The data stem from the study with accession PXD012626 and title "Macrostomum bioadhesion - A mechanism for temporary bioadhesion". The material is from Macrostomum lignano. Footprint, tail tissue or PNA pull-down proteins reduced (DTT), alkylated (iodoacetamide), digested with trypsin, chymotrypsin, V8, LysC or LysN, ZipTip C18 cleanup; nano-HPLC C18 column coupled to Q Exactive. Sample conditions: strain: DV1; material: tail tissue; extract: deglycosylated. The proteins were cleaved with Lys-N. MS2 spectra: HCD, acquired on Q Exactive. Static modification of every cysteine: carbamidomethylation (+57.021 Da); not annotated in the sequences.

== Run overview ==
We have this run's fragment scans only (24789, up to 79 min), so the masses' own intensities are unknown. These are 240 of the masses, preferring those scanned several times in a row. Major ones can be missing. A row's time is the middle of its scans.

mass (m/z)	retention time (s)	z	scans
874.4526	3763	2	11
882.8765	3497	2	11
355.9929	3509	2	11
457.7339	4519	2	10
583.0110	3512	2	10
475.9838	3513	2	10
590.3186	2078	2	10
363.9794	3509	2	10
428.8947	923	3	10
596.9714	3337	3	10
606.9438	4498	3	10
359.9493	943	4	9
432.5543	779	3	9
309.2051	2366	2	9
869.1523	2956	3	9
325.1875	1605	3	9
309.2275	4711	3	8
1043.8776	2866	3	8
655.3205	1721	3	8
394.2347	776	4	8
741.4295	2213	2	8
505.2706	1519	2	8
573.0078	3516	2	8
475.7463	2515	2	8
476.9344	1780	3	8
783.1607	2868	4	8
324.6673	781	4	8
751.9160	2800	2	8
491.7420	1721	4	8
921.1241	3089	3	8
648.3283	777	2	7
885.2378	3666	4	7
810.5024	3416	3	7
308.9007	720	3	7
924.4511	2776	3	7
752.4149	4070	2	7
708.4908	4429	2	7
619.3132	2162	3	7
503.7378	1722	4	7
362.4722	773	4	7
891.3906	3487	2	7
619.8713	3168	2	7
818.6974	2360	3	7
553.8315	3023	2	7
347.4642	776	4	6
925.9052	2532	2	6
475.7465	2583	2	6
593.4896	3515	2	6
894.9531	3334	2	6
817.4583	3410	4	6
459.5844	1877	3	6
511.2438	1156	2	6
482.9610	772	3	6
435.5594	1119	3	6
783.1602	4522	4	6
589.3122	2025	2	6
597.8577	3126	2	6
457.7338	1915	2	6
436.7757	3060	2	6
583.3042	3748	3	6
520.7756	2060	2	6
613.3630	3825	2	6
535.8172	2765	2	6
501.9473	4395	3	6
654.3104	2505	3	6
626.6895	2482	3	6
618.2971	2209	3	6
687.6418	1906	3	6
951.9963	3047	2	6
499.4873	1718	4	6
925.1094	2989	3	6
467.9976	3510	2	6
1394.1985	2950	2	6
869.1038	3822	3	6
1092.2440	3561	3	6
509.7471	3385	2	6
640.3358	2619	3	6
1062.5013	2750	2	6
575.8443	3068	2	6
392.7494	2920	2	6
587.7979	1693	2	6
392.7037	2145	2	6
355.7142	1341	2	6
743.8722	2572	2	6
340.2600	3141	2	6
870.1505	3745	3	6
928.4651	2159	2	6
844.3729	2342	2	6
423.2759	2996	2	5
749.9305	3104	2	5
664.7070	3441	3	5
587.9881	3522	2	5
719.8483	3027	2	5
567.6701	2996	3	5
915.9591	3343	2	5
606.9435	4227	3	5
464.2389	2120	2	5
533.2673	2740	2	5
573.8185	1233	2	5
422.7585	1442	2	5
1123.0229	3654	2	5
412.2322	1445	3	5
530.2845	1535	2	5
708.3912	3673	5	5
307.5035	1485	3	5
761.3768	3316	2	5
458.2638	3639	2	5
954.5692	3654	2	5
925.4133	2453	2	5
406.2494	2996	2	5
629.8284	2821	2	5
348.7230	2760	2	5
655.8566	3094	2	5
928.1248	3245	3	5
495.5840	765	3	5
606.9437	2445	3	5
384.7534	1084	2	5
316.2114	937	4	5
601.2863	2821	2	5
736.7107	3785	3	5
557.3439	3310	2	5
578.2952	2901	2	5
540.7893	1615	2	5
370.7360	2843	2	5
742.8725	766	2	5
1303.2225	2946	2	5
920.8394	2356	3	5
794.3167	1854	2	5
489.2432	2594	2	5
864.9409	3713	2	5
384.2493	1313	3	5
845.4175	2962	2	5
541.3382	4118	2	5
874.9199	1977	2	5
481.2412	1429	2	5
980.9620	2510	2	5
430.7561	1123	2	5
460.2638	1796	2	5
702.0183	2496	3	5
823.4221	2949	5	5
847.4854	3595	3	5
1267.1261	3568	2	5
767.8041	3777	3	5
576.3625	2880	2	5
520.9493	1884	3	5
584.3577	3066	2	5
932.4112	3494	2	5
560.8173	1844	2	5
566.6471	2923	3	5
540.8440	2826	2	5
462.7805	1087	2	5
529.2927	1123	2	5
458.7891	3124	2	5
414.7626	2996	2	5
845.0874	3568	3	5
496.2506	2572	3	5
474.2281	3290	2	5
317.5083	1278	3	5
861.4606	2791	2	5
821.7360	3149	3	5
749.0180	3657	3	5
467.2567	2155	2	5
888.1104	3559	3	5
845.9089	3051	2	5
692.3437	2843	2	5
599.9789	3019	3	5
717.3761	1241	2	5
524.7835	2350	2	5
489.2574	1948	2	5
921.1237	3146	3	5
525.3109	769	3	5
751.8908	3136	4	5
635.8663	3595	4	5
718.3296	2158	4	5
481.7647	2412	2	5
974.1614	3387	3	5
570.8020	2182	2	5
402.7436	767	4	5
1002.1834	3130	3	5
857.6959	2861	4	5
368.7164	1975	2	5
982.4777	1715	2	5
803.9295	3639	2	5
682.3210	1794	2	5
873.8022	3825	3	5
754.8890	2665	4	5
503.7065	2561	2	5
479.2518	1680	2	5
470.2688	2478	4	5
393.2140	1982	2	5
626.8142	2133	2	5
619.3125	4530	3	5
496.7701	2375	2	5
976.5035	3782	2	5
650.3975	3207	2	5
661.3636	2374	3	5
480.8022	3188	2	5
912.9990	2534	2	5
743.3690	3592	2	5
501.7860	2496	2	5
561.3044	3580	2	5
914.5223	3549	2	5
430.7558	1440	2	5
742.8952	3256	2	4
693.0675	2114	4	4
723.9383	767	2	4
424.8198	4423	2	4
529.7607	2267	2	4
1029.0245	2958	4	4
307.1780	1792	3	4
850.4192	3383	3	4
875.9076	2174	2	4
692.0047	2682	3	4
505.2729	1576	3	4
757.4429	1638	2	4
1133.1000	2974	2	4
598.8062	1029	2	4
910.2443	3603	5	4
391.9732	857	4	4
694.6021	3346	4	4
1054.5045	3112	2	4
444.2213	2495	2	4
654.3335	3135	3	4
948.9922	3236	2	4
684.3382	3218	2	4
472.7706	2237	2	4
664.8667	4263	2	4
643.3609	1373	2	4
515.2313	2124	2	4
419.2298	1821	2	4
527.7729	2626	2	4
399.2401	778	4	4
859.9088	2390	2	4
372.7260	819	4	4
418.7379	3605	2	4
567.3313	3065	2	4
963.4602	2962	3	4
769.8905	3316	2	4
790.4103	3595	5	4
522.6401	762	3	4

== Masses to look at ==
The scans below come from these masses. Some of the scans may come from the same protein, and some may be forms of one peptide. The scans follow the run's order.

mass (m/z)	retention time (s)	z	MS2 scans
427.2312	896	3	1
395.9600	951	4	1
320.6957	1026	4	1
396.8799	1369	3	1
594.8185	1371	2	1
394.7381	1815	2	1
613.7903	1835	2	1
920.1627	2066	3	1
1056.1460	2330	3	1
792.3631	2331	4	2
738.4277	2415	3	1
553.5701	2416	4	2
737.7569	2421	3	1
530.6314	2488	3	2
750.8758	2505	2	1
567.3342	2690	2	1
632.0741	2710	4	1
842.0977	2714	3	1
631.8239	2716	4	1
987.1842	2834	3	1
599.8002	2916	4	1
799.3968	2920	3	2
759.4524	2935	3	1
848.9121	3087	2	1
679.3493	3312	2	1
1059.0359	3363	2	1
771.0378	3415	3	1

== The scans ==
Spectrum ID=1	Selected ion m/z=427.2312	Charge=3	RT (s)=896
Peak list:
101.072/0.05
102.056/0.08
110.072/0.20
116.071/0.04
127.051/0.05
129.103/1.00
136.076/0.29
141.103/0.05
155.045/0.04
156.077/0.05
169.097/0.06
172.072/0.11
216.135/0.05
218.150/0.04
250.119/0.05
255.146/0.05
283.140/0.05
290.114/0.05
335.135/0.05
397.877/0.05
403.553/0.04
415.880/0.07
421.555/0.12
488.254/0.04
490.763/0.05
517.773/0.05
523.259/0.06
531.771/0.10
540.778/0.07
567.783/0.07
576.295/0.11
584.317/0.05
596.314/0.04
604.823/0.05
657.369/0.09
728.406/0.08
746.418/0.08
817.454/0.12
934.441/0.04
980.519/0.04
Putative IDs:
* KSGSTAALSAAADK selected as M+2 | 0.35
* anything else | 0.65
From: Cytoskeleton-associated protein 5 (A0A1I8HH65), if the peptide is right
Ion assignments: 129.103 = y1-H2O, 817.454 = y9, 531.771 = y12^2, 657.369 = y7-H2O, 728.406 = y8-H2O, 746.418 = y8, 523.259 = y12-NH3^2, 255.146 = b3-H2O, 216.135 = b2

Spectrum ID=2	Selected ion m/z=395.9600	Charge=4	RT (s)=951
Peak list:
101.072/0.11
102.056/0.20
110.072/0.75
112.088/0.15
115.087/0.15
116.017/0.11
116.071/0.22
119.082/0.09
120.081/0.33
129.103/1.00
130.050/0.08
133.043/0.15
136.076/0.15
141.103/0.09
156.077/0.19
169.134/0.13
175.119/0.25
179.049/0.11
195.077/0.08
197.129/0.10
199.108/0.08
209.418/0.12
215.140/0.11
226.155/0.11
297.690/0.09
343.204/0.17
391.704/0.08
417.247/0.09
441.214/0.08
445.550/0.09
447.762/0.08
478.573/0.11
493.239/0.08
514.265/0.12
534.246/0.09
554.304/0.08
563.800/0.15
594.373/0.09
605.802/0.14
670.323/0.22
Putative IDs:
* KLEQERQDHERL | 0.90
From: Uncharacterized protein (BOX15_Mlig009462g1, A0A267GJT7)
Ion assignments: 110.072 = immonium H, 670.323 = y10^2, 102.056 = immonium E, 112.088 = immonium R-NH3, 605.802 = y9^2, 514.265 = b8^2, 101.072 = immonium Q, 417.247 = y3, 391.704 = prec-NH3^4, 554.304 = y4

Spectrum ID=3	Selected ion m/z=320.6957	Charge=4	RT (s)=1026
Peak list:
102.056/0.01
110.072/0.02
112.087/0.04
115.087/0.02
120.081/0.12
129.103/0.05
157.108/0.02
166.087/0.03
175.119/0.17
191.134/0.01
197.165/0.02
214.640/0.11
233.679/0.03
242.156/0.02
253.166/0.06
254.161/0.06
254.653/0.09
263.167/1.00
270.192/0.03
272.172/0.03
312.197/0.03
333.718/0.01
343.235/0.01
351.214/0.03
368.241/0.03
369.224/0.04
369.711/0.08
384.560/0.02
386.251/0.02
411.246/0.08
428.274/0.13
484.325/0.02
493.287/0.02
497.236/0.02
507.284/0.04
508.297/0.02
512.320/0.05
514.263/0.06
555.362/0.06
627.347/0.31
Putative IDs:
* KIRIEDPPRR | 0.90
From: Uncharacterized protein (BOX15_Mlig010197g7, A0A267HA45)
Ion assignments: 263.167 = y4^2, 175.119 = y1, 428.274 = y3, 214.640 = y3^2, 254.653 = y4-NH3^2, 411.246 = y3-NH3, 369.711 = b6-NH3^2, 254.161 = internal PR, 514.263 = internal RIED, 512.320 = internal IRIE, 112.087 = immonium R-NH3, 369.224 = b9^3, 351.214 = internal PPR, 270.192 = internal IR, 312.197 = b5-NH3^2, 384.560 = y9^3, 508.297 = y4-NH3, 157.108 = y1-H2O, 102.056 = immonium E, 191.134 = b3-NH3^2

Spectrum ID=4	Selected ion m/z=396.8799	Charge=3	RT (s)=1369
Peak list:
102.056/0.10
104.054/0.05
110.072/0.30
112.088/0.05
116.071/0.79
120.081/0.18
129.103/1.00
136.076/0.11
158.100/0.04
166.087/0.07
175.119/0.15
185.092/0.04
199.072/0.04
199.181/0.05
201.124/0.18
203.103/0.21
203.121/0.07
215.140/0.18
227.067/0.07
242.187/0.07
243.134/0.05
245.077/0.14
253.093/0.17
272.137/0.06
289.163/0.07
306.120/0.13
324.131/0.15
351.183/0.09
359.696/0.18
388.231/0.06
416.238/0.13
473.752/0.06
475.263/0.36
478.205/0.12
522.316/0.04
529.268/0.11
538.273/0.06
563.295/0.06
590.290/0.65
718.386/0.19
Putative IDs:
* IEDLKDSVNR | 0.99
From: ADF-H domain-containing protein (A0A1I8J914)
Ion assignments: 590.290 = y5, 475.263 = y4, 718.386 = y6, 359.696 = y6^2, 215.140 = a2, 175.119 = y1, 416.238 = y7^2, 529.268 = y9-H2O^2, 102.056 = immonium E, 351.183 = y6-NH3^2, 289.163 = y2, 272.137 = y2-NH3, 538.273 = y9^2, 473.752 = y8^2, 388.231 = y3, 243.134 = b2, 112.088 = immonium R-NH3

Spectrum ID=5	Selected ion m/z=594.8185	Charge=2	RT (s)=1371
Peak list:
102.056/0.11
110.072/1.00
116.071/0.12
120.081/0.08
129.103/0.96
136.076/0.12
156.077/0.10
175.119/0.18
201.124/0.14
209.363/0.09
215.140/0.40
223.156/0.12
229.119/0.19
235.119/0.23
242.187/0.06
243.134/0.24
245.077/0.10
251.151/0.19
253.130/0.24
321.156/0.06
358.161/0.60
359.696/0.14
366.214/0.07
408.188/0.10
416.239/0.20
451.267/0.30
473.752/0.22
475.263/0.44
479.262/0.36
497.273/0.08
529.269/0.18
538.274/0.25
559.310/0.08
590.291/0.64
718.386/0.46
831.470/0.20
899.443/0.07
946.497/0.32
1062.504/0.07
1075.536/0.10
The same neutral mass as scan 4, in a different charge state and at about the same time. Shared peaks include scan 4's y1, y4, y5, y6, y6^2, y7^2, y8^2 and y9^2.
Putative IDs:
* IEDLKDSVNR | 0.99
From: ADF-H domain-containing protein (A0A1I8J914)
Ion assignments: 590.291 = y5, 358.161 = b3, 718.386 = y6, 475.263 = y4, 215.140 = a2, 946.497 = y8, 538.274 = y9^2, 243.134 = b2, 473.752 = y8^2, 831.470 = y7, 416.239 = y7^2, 229.119 = internal DL, 529.269 = y9-H2O^2, 175.119 = y1, 359.696 = y6^2, 201.124 = internal DL-CO, 102.056 = immonium E, 245.077 = internal ED, 1075.536 = y9, 242.187 = internal LK

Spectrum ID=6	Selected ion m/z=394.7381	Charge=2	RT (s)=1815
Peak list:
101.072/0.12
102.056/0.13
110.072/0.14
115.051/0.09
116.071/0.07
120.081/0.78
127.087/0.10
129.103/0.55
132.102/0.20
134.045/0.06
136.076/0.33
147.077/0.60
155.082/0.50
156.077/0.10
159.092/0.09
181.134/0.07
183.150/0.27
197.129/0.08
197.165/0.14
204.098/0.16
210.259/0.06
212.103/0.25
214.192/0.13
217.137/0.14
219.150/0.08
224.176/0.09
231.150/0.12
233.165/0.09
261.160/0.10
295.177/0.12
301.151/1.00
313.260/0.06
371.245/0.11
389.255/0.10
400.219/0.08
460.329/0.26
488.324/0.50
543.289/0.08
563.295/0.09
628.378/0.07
Putative IDs:
* KIFVPGGA | 0.99
From: Acetyltransferase component of pyruvate dehydrogenase complex (BOX15_Mlig022719g1, A0A267EWN1)
Ion assignments: 301.151 = y4, 120.081 = immonium F, 147.077 = y2, 488.324 = b4, 155.082 = internal PG, 460.329 = a4, 212.103 = internal PGG, 204.098 = y3, 214.192 = a2, 371.245 = b3-H2O, 261.160 = internal IF, 127.087 = internal PG-CO, 389.255 = b3, 233.165 = internal IF-CO, 115.051 = internal GG, 224.176 = b2-H2O, 197.129 = internal VP, 400.219 = y5

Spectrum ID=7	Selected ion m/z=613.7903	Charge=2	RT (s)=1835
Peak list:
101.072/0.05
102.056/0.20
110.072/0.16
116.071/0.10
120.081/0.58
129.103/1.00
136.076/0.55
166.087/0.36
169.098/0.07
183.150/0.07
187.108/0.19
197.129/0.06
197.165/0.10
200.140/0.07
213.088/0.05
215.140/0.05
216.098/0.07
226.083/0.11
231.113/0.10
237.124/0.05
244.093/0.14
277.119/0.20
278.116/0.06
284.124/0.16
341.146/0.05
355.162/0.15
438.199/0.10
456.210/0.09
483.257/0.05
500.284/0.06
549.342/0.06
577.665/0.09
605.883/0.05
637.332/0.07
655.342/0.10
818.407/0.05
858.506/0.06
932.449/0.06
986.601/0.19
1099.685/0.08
Putative IDs:
* KAPADATYNEF | 0.99
From: ADF-H domain-containing protein (A0A1I8J914)
Ion assignments: 120.081 = immonium F, 136.076 = immonium Y, 166.087 = y1, 277.119 = y2-H2O, 102.056 = immonium E, 284.124 = internal PAD, 355.162 = internal APAD, 655.342 = b7, 456.210 = internal PADAT, 637.332 = b7-H2O, 200.140 = b2, 932.449 = b9, 818.407 = b8, 483.257 = b5

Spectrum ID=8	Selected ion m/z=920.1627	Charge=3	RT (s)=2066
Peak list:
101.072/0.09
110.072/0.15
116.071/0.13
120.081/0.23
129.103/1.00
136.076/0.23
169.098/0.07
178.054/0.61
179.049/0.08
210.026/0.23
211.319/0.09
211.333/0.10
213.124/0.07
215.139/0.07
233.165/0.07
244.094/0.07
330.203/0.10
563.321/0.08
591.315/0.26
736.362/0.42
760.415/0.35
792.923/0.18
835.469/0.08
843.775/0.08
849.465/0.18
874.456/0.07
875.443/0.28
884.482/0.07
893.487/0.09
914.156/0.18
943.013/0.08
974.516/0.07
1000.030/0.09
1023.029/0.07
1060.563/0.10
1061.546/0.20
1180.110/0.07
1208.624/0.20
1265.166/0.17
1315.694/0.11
Putative IDs: not identified

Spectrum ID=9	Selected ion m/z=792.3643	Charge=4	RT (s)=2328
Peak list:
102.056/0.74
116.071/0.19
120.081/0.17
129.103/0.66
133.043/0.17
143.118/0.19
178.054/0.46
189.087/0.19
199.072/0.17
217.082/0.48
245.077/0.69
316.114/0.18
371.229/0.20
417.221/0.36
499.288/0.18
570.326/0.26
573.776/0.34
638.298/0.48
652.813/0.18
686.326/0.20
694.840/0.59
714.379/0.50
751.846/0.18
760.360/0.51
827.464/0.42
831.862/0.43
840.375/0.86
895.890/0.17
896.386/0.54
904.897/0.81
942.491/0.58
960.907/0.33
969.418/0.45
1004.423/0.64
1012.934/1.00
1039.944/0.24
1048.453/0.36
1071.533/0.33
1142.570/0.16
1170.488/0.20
Putative IDs:
* KELQASGIDEASEECMLELCRQGDRGAN | 0.99
From: ADF-H domain-containing protein (A0A1I8J914)
Ion assignments: 1012.934 = y17^2, 840.375 = y14^2, 904.897 = y15^2, 102.056 = immonium E, 245.077 = internal DE, 1004.423 = y17-NH3^2, 694.840 = y12^2, 942.491 = b9, 896.386 = y15-NH3^2, 760.360 = y13^2, 714.379 = b7, 217.082 = internal SE, 638.298 = y11^2, 969.418 = y16^2, 831.862 = y14-NH3^2, 827.464 = b8, 1048.453 = y18^2, 417.221 = y4, 573.776 = y10^2, 1071.533 = b10, 960.907 = y16-NH3^2, 570.326 = b5, 1039.944 = y18-NH3^2, 1170.488 = y20^2, 686.326 = y12-NH3^2, 371.229 = b3, 189.087 = internal SE-CO, 751.846 = y13-NH3^2, 499.288 = b4, 316.114 = internal DEA, 199.072 = internal SE-H2O, 895.890 = y15-H2O^2, 133.043 = immonium C(cam), 1142.570 = b11

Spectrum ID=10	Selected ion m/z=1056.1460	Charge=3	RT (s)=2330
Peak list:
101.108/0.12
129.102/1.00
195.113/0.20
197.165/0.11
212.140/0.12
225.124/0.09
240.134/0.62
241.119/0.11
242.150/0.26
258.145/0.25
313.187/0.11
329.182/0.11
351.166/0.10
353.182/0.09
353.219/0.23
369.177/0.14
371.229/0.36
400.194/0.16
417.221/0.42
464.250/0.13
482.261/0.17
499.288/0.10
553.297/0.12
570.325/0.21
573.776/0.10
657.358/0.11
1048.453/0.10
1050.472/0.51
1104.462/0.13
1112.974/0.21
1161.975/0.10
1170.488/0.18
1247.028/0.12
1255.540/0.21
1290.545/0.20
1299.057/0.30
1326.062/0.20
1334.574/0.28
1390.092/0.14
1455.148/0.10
Same neutral mass as scan 9, in a different charge state and at about the same time. Shared peaks include that scan's b3, b4, b5, y4, y10^2, y18^2 and y20^2.
Putative IDs:
* KELQASGIDEASEECMLELCRQGDRGAN | 0.90
From: ADF-H domain-containing protein (A0A1I8J914)
Ion assignments: 240.134 = b2-H2O, 1050.472 = prec-NH3^3, 417.221 = y4, 371.229 = b3, 1299.057 = y23^2, 1334.574 = y24^2, 242.150 = internal LQ, 258.145 = b2, 353.219 = b3-H2O, 1255.540 = y22^2, 570.325 = b5, 1112.974 = y19^2, 1326.062 = y24-NH3^2, 1290.545 = y23-NH3^2, 1170.488 = y20^2, 482.261 = b4-NH3, 400.194 = y4-NH3, 1390.092 = y25-NH3^2, 1104.462 = y19-NH3^2, 101.108 = a1, 553.297 = b5-NH3, 1247.028 = y22-NH3^2, 657.358 = b6, 241.119 = b2-NH3, 329.182 = b6^2, 313.187 = internal LQA, 1048.453 = y18^2, 499.288 = b4, 1455.148 = y26^2, 1161.975 = y20-NH3^2, 573.776 = y10^2

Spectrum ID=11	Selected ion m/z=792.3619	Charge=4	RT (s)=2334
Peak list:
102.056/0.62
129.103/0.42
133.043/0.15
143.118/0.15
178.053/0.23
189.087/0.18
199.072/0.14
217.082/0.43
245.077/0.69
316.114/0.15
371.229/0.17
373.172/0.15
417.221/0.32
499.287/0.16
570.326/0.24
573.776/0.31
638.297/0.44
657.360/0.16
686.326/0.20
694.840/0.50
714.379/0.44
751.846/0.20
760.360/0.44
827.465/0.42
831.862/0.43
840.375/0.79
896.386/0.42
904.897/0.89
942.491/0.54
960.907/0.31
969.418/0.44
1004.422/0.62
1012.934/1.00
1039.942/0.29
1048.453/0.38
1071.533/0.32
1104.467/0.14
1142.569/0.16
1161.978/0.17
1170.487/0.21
The same neutral mass as scan 10, at another charge and at about the same time. Shared peaks include that scan's b3, b4, b5, b6, y4, y10^2, y18^2 and y20^2.
Putative IDs:
* KELQASGIDEASEECMLELCRQGDRGAN | 0.99
From: ADF-H domain-containing protein (A0A1I8J914)
Ion assignments: 1012.934 = y17^2, 904.897 = y15^2, 840.375 = y14^2, 245.077 = internal DE, 1004.422 = y17-NH3^2, 102.056 = immonium E, 942.491 = b9, 694.840 = y12^2, 638.297 = y11^2, 760.360 = y13^2, 714.379 = b7, 969.418 = y16^2, 217.082 = internal SE, 831.862 = y14-NH3^2, 896.386 = y15-NH3^2, 827.465 = b8, 1048.453 = y18^2, 417.221 = y4, 1071.533 = b10, 960.907 = y16-NH3^2, 573.776 = y10^2, 1039.942 = y18-NH3^2, 570.326 = b5, 1170.487 = y20^2, 686.326 = y12-NH3^2, 751.846 = y13-NH3^2, 189.087 = internal SE-CO, 371.229 = b3, 1161.978 = y20-NH3^2, 657.360 = b6, 499.287 = b4, 1142.569 = b11, 133.043 = immonium C(cam), 373.172 = internal SGID, 316.114 = internal DEA, 199.072 = internal SE-H2O, 1104.467 = y19-NH3^2

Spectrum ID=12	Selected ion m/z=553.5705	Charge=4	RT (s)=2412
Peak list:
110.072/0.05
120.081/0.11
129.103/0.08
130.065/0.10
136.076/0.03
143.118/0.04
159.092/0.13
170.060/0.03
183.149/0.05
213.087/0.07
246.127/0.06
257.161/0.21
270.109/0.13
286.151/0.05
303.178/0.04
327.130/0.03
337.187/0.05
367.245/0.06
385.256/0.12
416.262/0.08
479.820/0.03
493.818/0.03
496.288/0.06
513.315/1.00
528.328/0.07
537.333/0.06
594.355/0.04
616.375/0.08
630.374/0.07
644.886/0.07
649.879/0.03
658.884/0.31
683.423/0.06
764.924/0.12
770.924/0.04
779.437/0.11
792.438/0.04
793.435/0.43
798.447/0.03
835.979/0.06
Putative IDs:
* KRSRLVFVSWGPDGIPIRQ | 0.99
From: ADF-H domain-containing protein (A0A1I8J914)
Ion assignments: 513.315 = y4, 793.435 = b14^2, 658.884 = b11^2, 257.161 = y4^2, 159.092 = immonium W, 270.109 = internal GPD, 764.924 = b13^2, 120.081 = immonium F, 416.262 = y3, 630.374 = b10^2, 213.087 = internal PD, 683.423 = y6, 367.245 = internal PIR, 496.288 = y4-NH3, 537.333 = b9^2, 286.151 = y2-NH3, 303.178 = y2, 649.879 = b11-H2O^2, 493.818 = b8^2, 798.447 = y7, 327.130 = internal GPDG

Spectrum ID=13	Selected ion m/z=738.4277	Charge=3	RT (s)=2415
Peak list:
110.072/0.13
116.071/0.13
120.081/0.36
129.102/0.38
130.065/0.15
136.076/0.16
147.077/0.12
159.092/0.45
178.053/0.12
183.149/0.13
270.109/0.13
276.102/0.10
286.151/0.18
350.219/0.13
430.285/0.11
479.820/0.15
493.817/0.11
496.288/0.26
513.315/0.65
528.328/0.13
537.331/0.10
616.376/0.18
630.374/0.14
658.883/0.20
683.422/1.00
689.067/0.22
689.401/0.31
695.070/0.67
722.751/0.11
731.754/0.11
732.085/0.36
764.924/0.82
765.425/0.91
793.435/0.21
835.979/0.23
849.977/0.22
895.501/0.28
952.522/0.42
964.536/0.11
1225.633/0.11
Putative IDs:
* KRSRLVFVSWGPDGIPIRQ selected as M+2 | 0.99
From: ADF-H domain-containing protein (A0A1I8J914)
Ion assignments: 683.422 = y6, 765.425 = b13^2 M+1, 764.924 = b13^2, 513.315 = y4, 159.092 = immonium W, 952.522 = y9, 732.085 = prec-NH3^3, 120.081 = immonium F, 895.501 = y8, 496.288 = y4-NH3, 849.977 = b15^2, 793.435 = b14^2, 658.883 = b11^2, 286.151 = y2-NH3, 630.374 = b10^2, 270.109 = internal GPD, 147.077 = y1, 1225.633 = y11, 731.754 = prec-H2O^3, 493.817 = b8^2, 537.331 = b9^2

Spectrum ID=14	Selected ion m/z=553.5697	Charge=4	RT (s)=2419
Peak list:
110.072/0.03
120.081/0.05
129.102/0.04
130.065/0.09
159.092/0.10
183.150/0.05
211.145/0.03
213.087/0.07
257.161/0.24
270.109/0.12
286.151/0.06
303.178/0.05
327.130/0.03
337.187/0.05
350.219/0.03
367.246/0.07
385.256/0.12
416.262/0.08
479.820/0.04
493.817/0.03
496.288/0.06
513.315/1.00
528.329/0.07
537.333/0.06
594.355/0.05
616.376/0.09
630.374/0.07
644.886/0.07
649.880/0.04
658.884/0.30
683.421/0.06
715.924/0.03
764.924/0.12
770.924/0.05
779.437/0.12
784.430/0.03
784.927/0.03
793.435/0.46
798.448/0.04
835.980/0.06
The same precursor as scan 12 and at about the same time. The peaks in common include that scan's b13^2, b14^2, y2, y3, y4, y4^2, y6 and y7.
Putative IDs:
* KRSRLVFVSWGPDGIPIRQ | 0.99
From: ADF-H domain-containing protein (A0A1I8J914)
Ion assignments: 513.315 = y4, 793.435 = b14^2, 658.884 = b11^2, 257.161 = y4^2, 270.109 = internal GPD, 764.924 = b13^2, 159.092 = immonium W, 416.262 = y3, 367.246 = internal PIR, 213.087 = internal PD, 630.374 = b10^2, 496.288 = y4-NH3, 537.333 = b9^2, 683.421 = y6, 286.151 = y2-NH3, 120.081 = immonium F, 303.178 = y2, 183.150 = internal IP-CO, 649.880 = b11-H2O^2, 798.448 = y7, 784.927 = b14-NH3^2, 493.817 = b8^2, 784.430 = b14-H2O^2, 327.130 = internal GPDG, 211.145 = internal IP

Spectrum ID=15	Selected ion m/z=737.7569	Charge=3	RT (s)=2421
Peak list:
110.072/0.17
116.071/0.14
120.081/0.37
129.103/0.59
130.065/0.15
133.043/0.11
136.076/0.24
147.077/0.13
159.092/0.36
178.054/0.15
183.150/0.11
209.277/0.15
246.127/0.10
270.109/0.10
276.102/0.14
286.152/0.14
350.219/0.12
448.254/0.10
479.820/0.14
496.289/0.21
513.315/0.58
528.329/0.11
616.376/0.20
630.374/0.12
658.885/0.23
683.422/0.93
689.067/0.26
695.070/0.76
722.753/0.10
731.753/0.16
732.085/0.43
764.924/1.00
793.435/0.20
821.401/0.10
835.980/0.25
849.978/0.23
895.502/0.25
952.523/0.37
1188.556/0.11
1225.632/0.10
Same neutral mass as scan 14, in a different charge state and at about the same time. Shared peaks include that scan's b10^2, b11^2, b13^2, b14^2, y4 and y6.
Putative IDs:
* KRSRLVFVSWGPDGIPIRQ | 0.90
From: ADF-H domain-containing protein (A0A1I8J914)
Ion assignments: 764.924 = b13^2, 683.422 = y6, 513.315 = y4, 732.085 = prec-NH3^3, 952.523 = y9, 120.081 = immonium F, 159.092 = immonium W, 895.502 = y8, 658.885 = b11^2, 849.978 = b15^2, 496.289 = y4-NH3, 793.435 = b14^2, 731.753 = prec-H2O^3, 286.152 = y2-NH3, 147.077 = y1, 630.374 = b10^2, 270.109 = internal GPD, 1225.632 = y11, 448.254 = y8^2

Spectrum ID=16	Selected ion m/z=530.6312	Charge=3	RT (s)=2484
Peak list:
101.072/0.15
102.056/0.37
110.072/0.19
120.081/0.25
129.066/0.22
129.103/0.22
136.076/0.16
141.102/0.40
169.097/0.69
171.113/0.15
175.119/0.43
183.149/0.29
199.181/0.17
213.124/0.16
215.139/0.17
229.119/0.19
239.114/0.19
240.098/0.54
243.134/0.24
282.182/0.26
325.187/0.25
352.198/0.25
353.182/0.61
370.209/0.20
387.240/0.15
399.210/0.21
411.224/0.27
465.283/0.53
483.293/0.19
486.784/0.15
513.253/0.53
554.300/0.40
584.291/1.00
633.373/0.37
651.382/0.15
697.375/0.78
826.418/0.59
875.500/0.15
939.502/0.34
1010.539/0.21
Putative IDs:
* KTGTSGPRPGAPPPAAK | 0.60
* anything else | 0.40
From: Cytoskeleton-associated protein 5 (A0A1I8HH65), if the peptide is right
Ion assignments: 554.300 = b12^2, 939.502 = b10, 129.103 = y1-H2O, 1010.539 = b11, 370.209 = b4-H2O, 483.293 = y5, 213.124 = b2-NH3, 651.382 = y7

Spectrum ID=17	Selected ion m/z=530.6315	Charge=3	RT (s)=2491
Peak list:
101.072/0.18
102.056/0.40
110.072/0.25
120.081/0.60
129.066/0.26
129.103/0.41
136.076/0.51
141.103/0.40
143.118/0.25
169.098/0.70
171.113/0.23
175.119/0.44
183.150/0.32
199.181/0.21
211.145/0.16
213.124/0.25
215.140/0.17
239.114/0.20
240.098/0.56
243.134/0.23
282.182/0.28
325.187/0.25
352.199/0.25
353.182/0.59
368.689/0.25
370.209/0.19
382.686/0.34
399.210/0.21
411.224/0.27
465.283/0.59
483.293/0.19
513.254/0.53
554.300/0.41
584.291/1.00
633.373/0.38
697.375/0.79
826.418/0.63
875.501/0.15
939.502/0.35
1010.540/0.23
Putative IDs:
* KTGTSGPRPGAPPPAAK | 0.60
* anything else | 0.40
From: Cytoskeleton-associated protein 5 (A0A1I8HH65), if the peptide is right
Ion assignments: 129.103 = y1-H2O, 554.300 = b12^2, 939.502 = b10, 213.124 = b2-NH3, 1010.540 = b11, 370.209 = b4-H2O, 483.293 = y5

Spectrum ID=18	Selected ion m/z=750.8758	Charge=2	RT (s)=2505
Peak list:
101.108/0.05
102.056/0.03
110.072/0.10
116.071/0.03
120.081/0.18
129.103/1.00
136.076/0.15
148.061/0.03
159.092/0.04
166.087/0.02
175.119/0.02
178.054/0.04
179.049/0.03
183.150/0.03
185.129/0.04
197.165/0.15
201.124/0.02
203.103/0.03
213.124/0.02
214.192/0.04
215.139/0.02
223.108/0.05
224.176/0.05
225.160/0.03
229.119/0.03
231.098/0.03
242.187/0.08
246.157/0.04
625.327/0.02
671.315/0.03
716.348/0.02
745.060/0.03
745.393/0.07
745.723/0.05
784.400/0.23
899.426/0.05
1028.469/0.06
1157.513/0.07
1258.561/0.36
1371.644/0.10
Putative IDs:
* KITEEDLREYFG selected as M+1 | 0.99
From: RRM domain-containing protein (BOX15_Mlig000993g2, A0A267F826)
Ion assignments: 1258.561 = y10, 784.400 = y6, 120.081 = immonium F, 136.076 = immonium Y, 1371.644 = y11, 242.187 = b2, 1157.513 = y9, 1028.469 = y8, 224.176 = b2-H2O, 101.108 = a1, 223.108 = y2, 899.426 = y7, 214.192 = a2, 231.098 = internal TE, 102.056 = immonium E, 671.315 = y5, 225.160 = b2-NH3, 229.119 = internal DL, 203.103 = internal TE-CO, 716.348 = b6, 215.139 = internal IT, 201.124 = internal DL-CO

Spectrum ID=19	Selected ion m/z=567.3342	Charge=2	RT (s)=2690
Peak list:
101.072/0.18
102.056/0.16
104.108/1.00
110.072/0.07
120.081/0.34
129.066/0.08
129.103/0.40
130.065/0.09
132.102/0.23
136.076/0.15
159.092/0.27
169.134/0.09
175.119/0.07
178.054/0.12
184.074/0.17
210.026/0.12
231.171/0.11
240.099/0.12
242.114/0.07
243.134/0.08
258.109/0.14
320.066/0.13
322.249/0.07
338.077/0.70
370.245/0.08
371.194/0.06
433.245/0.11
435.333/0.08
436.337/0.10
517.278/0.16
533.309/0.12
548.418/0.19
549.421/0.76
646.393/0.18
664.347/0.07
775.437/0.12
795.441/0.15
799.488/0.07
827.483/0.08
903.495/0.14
Putative IDs:
* KQLYLEQVL | 0.99
From: Uncharacterized protein (BOX15_Mlig010197g7, A0A267HA45)
Ion assignments: 132.102 = y1, 101.072 = immonium Q, 646.393 = b5, 102.056 = immonium E, 136.076 = immonium Y, 903.495 = b7, 775.437 = b6, 533.309 = b4, 231.171 = y2, 370.245 = b3

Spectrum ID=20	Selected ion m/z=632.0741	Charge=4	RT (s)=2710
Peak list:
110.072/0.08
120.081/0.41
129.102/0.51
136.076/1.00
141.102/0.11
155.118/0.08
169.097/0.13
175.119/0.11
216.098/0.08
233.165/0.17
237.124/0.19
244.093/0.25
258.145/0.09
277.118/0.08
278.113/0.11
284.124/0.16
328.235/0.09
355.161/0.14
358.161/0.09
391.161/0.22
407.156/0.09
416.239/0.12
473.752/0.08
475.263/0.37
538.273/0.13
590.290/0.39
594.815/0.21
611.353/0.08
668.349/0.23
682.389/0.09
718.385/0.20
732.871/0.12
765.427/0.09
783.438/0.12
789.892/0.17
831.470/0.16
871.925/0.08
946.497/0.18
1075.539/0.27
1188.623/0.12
Putative IDs:
* KKAPADATYNEFIEDLKDSVNR selected as M+1 | 0.99
From: ADF-H domain-containing protein (A0A1I8J914)
Ion assignments: 136.076 = immonium Y, 129.102 = b2^2, 120.081 = immonium F, 590.290 = y5, 475.263 = y4, 1075.539 = y9, 244.093 = internal NE, 668.349 = y11^2, 391.161 = internal NEF, 594.815 = y10^2, 718.385 = y6, 946.497 = b9, 789.892 = b14^2, 284.124 = internal PAD, 831.470 = y7, 355.161 = internal APAD, 538.273 = y9^2, 169.097 = internal AP, 416.239 = y7^2, 1188.623 = y10, 783.438 = b8, 732.871 = y12^2, 175.119 = y1, 278.113 = internal YN, 141.102 = internal AP-CO, 358.161 = internal IED, 682.389 = b7, 765.427 = b8-H2O, 328.235 = b3, 407.156 = internal YNE, 473.752 = b9^2, 216.098 = internal NE-CO, 611.353 = b6, 277.118 = internal EF

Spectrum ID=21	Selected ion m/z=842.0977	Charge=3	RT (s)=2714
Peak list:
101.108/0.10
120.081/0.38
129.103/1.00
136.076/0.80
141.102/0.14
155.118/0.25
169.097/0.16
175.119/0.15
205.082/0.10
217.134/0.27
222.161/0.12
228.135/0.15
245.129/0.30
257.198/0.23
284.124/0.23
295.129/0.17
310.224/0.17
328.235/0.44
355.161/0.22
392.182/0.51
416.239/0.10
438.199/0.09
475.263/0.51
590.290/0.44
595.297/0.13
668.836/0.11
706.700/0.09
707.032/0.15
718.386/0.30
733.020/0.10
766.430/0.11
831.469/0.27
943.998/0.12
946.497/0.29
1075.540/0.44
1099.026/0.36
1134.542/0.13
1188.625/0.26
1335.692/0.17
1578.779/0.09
Against scan 5, the neutral mass is about 1335.65 Da heavier. Shared peaks include that scan's y1, y4, y5, y6, y7, y7^2 and y9. Shifted by that mass: that scan's b2 to 1578.779 (b14 here).
Putative IDs:
* KKAPADATYNEFIEDLKDSVNR | 0.99
From: ADF-H domain-containing protein (A0A1I8J914)
Ion assignments: 129.103 = b2^2, 136.076 = immonium Y, 475.263 = y4, 1075.540 = y9, 328.235 = b3, 590.290 = y5, 120.081 = immonium F, 1099.026 = y19^2, 718.386 = y6, 946.497 = b9, 831.469 = y7, 1188.625 = y10, 284.124 = internal PAD, 257.198 = b2, 355.161 = internal APAD, 310.224 = b3-H2O, 1335.692 = y11, 169.097 = internal AP, 175.119 = y1, 141.102 = internal AP-CO, 1134.542 = y20^2, 595.297 = b11^2, 668.836 = b12^2, 101.108 = a1, 733.020 = y19^3, 416.239 = y7^2, 1578.779 = b14

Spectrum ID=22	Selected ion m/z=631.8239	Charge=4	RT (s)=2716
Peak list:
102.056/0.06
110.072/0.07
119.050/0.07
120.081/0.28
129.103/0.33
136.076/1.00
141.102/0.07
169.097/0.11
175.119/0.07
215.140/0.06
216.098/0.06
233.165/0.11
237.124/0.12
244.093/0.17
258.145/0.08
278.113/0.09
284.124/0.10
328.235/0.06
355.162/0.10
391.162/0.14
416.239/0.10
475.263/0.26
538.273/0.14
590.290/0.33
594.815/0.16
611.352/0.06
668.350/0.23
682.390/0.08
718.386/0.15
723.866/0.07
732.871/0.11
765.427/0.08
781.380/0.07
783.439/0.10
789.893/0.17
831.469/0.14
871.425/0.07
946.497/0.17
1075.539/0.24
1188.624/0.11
Same neutral mass as scan 21, in a different charge state and at about the same time. The peaks in common include scan 21's y1, y4, y5, y6, y7, y7^2, y9 and y10.
Putative IDs:
* KKAPADATYNEFIEDLKDSVNR | 0.99
From: ADF-H domain-containing protein (A0A1I8J914)
Ion assignments: 136.076 = immonium Y, 129.103 = b2^2, 590.290 = y5, 120.081 = immonium F, 475.263 = y4, 1075.539 = y9, 668.350 = y11^2, 946.497 = b9, 244.093 = internal NE, 789.893 = b14^2, 594.815 = y10^2, 718.386 = y6, 831.469 = y7, 391.162 = internal NEF, 538.273 = y9^2, 1188.624 = y10, 169.097 = internal AP, 732.871 = y12^2, 284.124 = internal PAD, 355.162 = internal APAD, 783.439 = b8, 416.239 = y7^2, 278.113 = internal YN, 682.390 = b7, 765.427 = b8-H2O, 871.425 = y14^2, 175.119 = y1, 141.102 = internal AP-CO, 781.380 = b14-NH3^2, 723.866 = y12-H2O^2, 611.352 = b6, 102.056 = immonium E, 216.098 = internal NE-CO, 328.235 = b3

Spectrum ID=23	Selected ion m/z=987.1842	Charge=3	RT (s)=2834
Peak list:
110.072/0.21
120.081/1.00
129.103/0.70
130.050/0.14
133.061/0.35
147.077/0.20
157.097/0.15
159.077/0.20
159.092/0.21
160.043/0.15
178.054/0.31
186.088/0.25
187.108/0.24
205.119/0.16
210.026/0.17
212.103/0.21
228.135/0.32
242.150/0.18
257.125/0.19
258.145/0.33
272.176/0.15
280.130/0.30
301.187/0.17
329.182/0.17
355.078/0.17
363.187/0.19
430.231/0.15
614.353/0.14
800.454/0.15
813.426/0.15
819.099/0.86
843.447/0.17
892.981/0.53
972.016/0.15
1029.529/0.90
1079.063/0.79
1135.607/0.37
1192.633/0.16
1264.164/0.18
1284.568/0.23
Putative IDs:
* KSVDLASVGTASGADGRIVSADVLNAAATGVS | 0.90
From: Acetyltransferase component of pyruvate dehydrogenase complex (BOX15_Mlig022719g1, A0A267EWN1)
Ion assignments: 1029.529 = b22^2, 1079.063 = b23^2, 892.981 = b19^2, 1135.607 = b24^2, 258.145 = internal ASV, 187.108 = y2-H2O, 363.187 = y4, 257.125 = internal NAA, 843.447 = b18^2, 329.182 = internal VGTA, 205.119 = y2, 1192.633 = b25^2, 972.016 = b21^2, 430.231 = b4, 800.454 = b8, 614.353 = b6

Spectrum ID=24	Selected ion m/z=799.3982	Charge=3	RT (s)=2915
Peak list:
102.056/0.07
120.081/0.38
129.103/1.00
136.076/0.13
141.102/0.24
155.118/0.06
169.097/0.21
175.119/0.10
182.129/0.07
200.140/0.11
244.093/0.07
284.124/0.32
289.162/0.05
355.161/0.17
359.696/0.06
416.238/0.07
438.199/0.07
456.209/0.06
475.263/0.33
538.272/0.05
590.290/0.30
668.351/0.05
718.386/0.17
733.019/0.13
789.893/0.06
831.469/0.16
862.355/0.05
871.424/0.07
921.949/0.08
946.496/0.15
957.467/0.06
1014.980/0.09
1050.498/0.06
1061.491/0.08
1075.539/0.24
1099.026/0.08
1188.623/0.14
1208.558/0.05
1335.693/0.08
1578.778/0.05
Relative to scan 22, this peptide measures about 128.09 Da lighter. The peaks in common include that scan's y6, y7, y7^2, y9, y9^2, y10, y11^2 and y14^2. Moved by the same mass: that scan's b3 to 200.140 (b2 here).
Putative IDs:
* KAPADATYNEFIEDLKDSVNR | 0.99
From: ADF-H domain-containing protein (A0A1I8J914)
Ion assignments: 120.081 = immonium F, 475.263 = y4, 284.124 = internal PAD, 590.290 = y5, 1075.539 = y9, 141.102 = internal AP-CO, 169.097 = internal AP, 355.161 = internal APAD, 718.386 = y6, 831.469 = y7, 946.496 = y8, 1188.623 = y10, 136.076 = immonium Y, 733.019 = y19^3, 200.140 = b2, 175.119 = y1, 1014.980 = y17^2, 1335.693 = y11, 1099.026 = y19^2, 1061.491 = b10, 921.949 = y15^2, 871.424 = y14^2, 416.238 = y7^2, 102.056 = immonium E, 244.093 = internal NE, 182.129 = b2-H2O, 1050.498 = y18^2, 359.696 = y6^2, 789.893 = y13^2, 456.209 = internal PADAT, 957.467 = y16^2, 289.162 = y2, 1208.558 = b11, 668.351 = y11^2, 1578.778 = y13, 538.272 = y9^2

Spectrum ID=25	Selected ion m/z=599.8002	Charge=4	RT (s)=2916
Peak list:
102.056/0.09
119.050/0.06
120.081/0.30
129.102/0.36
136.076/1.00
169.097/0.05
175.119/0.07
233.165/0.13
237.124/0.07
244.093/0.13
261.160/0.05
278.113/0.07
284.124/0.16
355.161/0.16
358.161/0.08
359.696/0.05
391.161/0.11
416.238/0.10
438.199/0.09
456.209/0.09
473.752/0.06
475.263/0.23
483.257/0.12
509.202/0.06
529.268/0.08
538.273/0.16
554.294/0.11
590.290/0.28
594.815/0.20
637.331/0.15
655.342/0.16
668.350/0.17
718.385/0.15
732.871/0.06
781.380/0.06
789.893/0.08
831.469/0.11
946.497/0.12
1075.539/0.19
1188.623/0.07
Same neutral mass as scan 24, at another charge and at about the same time. The peaks in common include scan 24's y7, y7^2, y8, y9, y9^2, y10, y11^2 and y13^2.
Putative IDs:
* KAPADATYNEFIEDLKDSVNR | 0.99
From: ADF-H domain-containing protein (A0A1I8J914)
Ion assignments: 136.076 = immonium Y, 120.081 = immonium F, 590.290 = y5, 475.263 = y4, 594.815 = y10^2, 1075.539 = y9, 668.350 = y11^2, 284.124 = internal PAD, 655.342 = b7, 355.161 = internal APAD, 538.273 = y9^2, 637.331 = b7-H2O, 718.385 = y6, 233.165 = internal FI-CO, 244.093 = internal NE, 946.497 = y8, 483.257 = b5, 391.161 = internal NEF, 554.294 = b6, 831.469 = y7, 416.238 = y7^2, 456.209 = internal PADAT, 102.056 = immonium E, 529.268 = y9-H2O^2, 358.161 = internal IED, 789.893 = y13^2, 175.119 = y1, 278.113 = internal YN, 1188.623 = y10, 732.871 = y12^2, 781.380 = y13-NH3^2, 473.752 = y8^2, 261.160 = internal FI, 169.097 = internal AP, 359.696 = y6^2

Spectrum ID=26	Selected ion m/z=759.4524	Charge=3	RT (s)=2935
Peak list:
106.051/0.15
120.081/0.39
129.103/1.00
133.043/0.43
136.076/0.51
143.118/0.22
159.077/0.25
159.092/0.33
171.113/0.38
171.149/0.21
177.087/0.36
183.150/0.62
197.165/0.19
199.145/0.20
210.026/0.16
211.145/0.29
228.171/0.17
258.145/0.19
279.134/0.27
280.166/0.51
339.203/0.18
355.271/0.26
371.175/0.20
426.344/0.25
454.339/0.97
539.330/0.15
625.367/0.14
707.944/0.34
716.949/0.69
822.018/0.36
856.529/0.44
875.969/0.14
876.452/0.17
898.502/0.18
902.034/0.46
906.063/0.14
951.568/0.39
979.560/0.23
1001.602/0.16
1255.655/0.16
Putative IDs:
* KIIVPAGTKGLPLGSPLCVVVAS | 0.90
From: Acetyltransferase component of pyruvate dehydrogenase complex (BOX15_Mlig022719g1, A0A267EWN1)
Ion assignments: 454.339 = b4, 716.949 = b15^2, 902.034 = b18^2, 133.043 = immonium C(cam), 951.568 = b19^2, 177.087 = y2, 822.018 = b17^2, 707.944 = b15-H2O^2, 355.271 = b3, 426.344 = a4, 159.077 = y2-H2O, 371.175 = internal PLC, 258.145 = y3-H2O, 106.051 = y1

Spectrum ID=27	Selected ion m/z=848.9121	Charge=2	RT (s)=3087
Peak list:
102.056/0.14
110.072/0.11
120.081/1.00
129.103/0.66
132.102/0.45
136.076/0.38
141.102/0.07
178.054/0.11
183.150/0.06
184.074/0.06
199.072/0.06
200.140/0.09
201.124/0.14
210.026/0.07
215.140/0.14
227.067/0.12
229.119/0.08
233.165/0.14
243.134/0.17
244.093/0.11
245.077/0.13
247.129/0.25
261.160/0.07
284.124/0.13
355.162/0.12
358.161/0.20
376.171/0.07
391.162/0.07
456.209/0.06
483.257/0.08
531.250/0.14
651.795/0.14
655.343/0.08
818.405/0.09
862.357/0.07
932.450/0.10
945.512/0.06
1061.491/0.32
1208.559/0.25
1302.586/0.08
Relative to scan 7, the neutral mass is about 470.24 Da heavier. Recurring here: that scan's b2, b5, b7, b8 and b9.
Putative IDs:
* KAPADATYNEFIEDL | 0.99
From: ADF-H domain-containing protein (A0A1I8J914)
Ion assignments: 120.081 = immonium F, 132.102 = y1, 136.076 = immonium Y, 1061.491 = b10, 1208.559 = b11, 247.129 = y2, 358.161 = y3-H2O, 243.134 = internal IE, 102.056 = immonium E, 215.140 = internal IE-CO, 531.250 = b10^2, 233.165 = internal FI-CO, 284.124 = internal PAD, 245.077 = internal ED, 355.162 = internal APAD, 227.067 = internal ED-H2O, 244.093 = internal NE, 932.450 = b9, 818.405 = b8, 200.140 = b2, 229.119 = y2-H2O, 483.257 = b5, 655.343 = b7, 391.162 = internal NEF, 261.160 = internal FI, 376.171 = y3, 456.209 = internal PADAT

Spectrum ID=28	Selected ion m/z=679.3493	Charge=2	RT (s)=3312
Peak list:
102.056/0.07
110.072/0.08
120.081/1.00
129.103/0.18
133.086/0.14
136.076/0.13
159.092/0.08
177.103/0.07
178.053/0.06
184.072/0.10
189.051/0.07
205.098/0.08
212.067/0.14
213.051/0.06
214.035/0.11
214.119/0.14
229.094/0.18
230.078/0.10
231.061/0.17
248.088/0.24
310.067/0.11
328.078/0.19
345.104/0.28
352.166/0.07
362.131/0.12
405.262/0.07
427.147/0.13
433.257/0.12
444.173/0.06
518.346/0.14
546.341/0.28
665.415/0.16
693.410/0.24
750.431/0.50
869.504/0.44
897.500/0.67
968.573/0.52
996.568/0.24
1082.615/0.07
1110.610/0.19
Putative IDs:
* RYLLFGFVNND | 0.99
From: ADF-H domain-containing protein (A0A1I8J914)
Ion assignments: 120.081 = immonium F, 897.500 = b7, 968.573 = a8, 750.431 = b6, 869.504 = a7, 546.341 = b4, 345.104 = y3-NH3, 248.088 = y2, 693.410 = b5, 996.568 = b8, 1110.610 = b9, 229.094 = internal NN, 231.061 = y2-NH3, 665.415 = a5, 518.346 = a4, 214.119 = internal VN, 136.076 = immonium Y, 433.257 = b3, 362.131 = y3, 230.078 = y2-H2O, 205.098 = internal FG, 1082.615 = a9, 352.166 = internal FGF, 177.103 = internal FG-CO, 405.262 = a3, 444.173 = y4-NH3

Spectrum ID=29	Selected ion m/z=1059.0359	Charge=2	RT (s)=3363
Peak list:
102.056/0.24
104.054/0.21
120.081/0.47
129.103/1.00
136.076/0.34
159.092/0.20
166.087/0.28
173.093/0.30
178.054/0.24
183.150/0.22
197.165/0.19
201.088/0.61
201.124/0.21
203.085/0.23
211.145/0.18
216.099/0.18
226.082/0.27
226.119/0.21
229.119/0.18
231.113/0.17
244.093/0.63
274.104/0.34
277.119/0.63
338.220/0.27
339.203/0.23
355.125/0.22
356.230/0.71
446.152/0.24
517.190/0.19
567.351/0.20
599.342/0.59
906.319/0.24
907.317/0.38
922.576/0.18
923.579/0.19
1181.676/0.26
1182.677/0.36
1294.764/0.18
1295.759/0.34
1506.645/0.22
Putative IDs:
* KNIPLGSVLCVLAENESDAS selected as M+1 | 0.60
* anything else | 0.40
From: Acetyltransferase component of pyruvate dehydrogenase complex (BOX15_Mlig022719g1, A0A267EWN1), if the peptide is right
Ion assignments: 356.230 = b3, 1182.677 = b11 M+1, 1295.759 = b12 M+1, 274.104 = y3-H2O, 338.220 = b3-H2O, 1181.676 = b11, 102.056 = immonium E, 339.203 = b3-NH3, 226.119 = b2-NH3, 923.579 = b9 M+1, 922.576 = b9, 1294.764 = b12

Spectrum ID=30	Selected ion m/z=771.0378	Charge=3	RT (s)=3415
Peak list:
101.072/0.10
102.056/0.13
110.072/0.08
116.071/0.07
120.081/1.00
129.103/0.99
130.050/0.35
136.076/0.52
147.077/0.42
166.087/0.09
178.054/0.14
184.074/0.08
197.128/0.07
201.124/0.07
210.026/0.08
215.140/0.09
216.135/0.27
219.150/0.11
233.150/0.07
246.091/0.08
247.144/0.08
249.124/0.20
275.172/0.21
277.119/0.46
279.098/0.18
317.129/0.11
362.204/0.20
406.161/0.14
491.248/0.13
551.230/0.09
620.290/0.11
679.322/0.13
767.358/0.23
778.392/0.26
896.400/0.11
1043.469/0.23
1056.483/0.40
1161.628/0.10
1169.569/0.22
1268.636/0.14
Putative IDs:
* KVGCYAVYDLVFEFEESKQ | 0.99
From: ADF-H domain-containing protein (A0A1I8J914)
Ion assignments: 120.081 = immonium F, 136.076 = immonium Y, 277.119 = internal FE, 147.077 = y1, 1056.483 = b9, 130.050 = y1-NH3, 216.135 = internal SK, 778.392 = b7, 1043.469 = y8, 767.358 = y6, 1169.569 = b10, 275.172 = y2, 249.124 = internal FE-CO, 362.204 = y3, 279.098 = internal YD, 1268.636 = b11, 406.161 = internal EFE, 679.322 = b6, 491.248 = y4, 102.056 = immonium E, 317.129 = internal VGC, 896.400 = y7, 620.290 = y5, 219.150 = internal VF-CO, 101.072 = immonium Q, 247.144 = internal VF

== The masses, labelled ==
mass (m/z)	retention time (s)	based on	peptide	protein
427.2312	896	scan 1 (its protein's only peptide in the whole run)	KSGSTAALSAAADK selected as M+2 (only a guess)	Cytoskeleton-associated protein 5 (A0A1I8HH65), if the peptide is right (rests on one peptide)
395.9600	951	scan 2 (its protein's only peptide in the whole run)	KLEQERQDHERL	Uncharacterized protein (A0A267GJT7) (rests on one peptide)
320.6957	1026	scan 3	KIRIEDPPRR	Uncharacterized protein (A0A267HA45)
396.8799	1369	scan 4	IEDLKDSVNR	ADF-H domain-containing protein (A0A1I8J914)
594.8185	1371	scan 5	IEDLKDSVNR	ADF-H domain-containing protein (A0A1I8J914)
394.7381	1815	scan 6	KIFVPGGA	Acetyltransferase component of pyruvate dehydrogenase complex (A0A267EWN1)
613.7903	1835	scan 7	KAPADATYNEF	ADF-H domain-containing protein (A0A1I8J914)
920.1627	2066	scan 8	no label	-
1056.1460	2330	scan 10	KELQASGIDEASEECMLELCRQGDRGAN	ADF-H domain-containing protein (A0A1I8J914)
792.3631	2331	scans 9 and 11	KELQASGIDEASEECMLELCRQGDRGAN	ADF-H domain-containing protein (A0A1I8J914)
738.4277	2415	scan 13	KRSRLVFVSWGPDGIPIRQ selected as M+2	ADF-H domain-containing protein (A0A1I8J914)
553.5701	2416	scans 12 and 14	KRSRLVFVSWGPDGIPIRQ	ADF-H domain-containing protein (A0A1I8J914)
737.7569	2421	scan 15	KRSRLVFVSWGPDGIPIRQ	ADF-H domain-containing protein (A0A1I8J914)
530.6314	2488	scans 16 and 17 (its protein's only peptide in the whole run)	KTGTSGPRPGAPPPAAK (uncertain)	Cytoskeleton-associated protein 5 (A0A1I8HH65), if the peptide is right (rests on one peptide)
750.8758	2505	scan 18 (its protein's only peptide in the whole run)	KITEEDLREYFG selected as M+1	RRM domain-containing protein (A0A267F826) (rests on one peptide)
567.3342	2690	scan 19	KQLYLEQVL	Uncharacterized protein (A0A267HA45)
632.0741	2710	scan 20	KKAPADATYNEFIEDLKDSVNR selected as M+1	ADF-H domain-containing protein (A0A1I8J914)
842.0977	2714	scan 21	KKAPADATYNEFIEDLKDSVNR	ADF-H domain-containing protein (A0A1I8J914)
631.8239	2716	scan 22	KKAPADATYNEFIEDLKDSVNR	ADF-H domain-containing protein (A0A1I8J914)
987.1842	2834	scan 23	KSVDLASVGTASGADGRIVSADVLNAAATGVS	Acetyltransferase component of pyruvate dehydrogenase complex (A0A267EWN1)
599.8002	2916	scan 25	KAPADATYNEFIEDLKDSVNR	ADF-H domain-containing protein (A0A1I8J914)
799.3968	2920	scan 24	KAPADATYNEFIEDLKDSVNR	ADF-H domain-containing protein (A0A1I8J914)
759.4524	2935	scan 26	KIIVPAGTKGLPLGSPLCVVVAS	Acetyltransferase component of pyruvate dehydrogenase complex (A0A267EWN1)
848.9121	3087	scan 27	KAPADATYNEFIEDL	ADF-H domain-containing protein (A0A1I8J914)
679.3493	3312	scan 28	RYLLFGFVNND	ADF-H domain-containing protein (A0A1I8J914)
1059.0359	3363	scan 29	KNIPLGSVLCVLAENESDAS selected as M+1 (uncertain)	Acetyltransferase component of pyruvate dehydrogenase complex (A0A267EWN1), if the peptide is right
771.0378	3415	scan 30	KVGCYAVYDLVFEFEESKQ	ADF-H domain-containing protein (A0A1I8J914)

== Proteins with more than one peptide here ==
- Scans 3 and 19: 2 peptides of Uncharacterized protein (BOX15_Mlig010197g7, A0A267HA45). These scans cover residues 331-339 and 350-359 of its 404 residues.
- Scans 4, 5, 7, 9, 10, 11, 12, 13, 14, 15, 20, 21, 22, 24, 25, 27, 28 and 30: 9 peptides of ADF-H domain-containing protein (A0A1I8J914). These scans cover residues 29-39, 46-105 and 125-152 of its 152 residues.
- Scans 6, 23 and 26: 3 peptides of Acetyltransferase component of pyruvate dehydrogenase complex (BOX15_Mlig022719g1, A0A267EWN1). These scans cover residues 148-170, 282-289 and 372-403 of its 655 residues. Scan 29 may belong here too.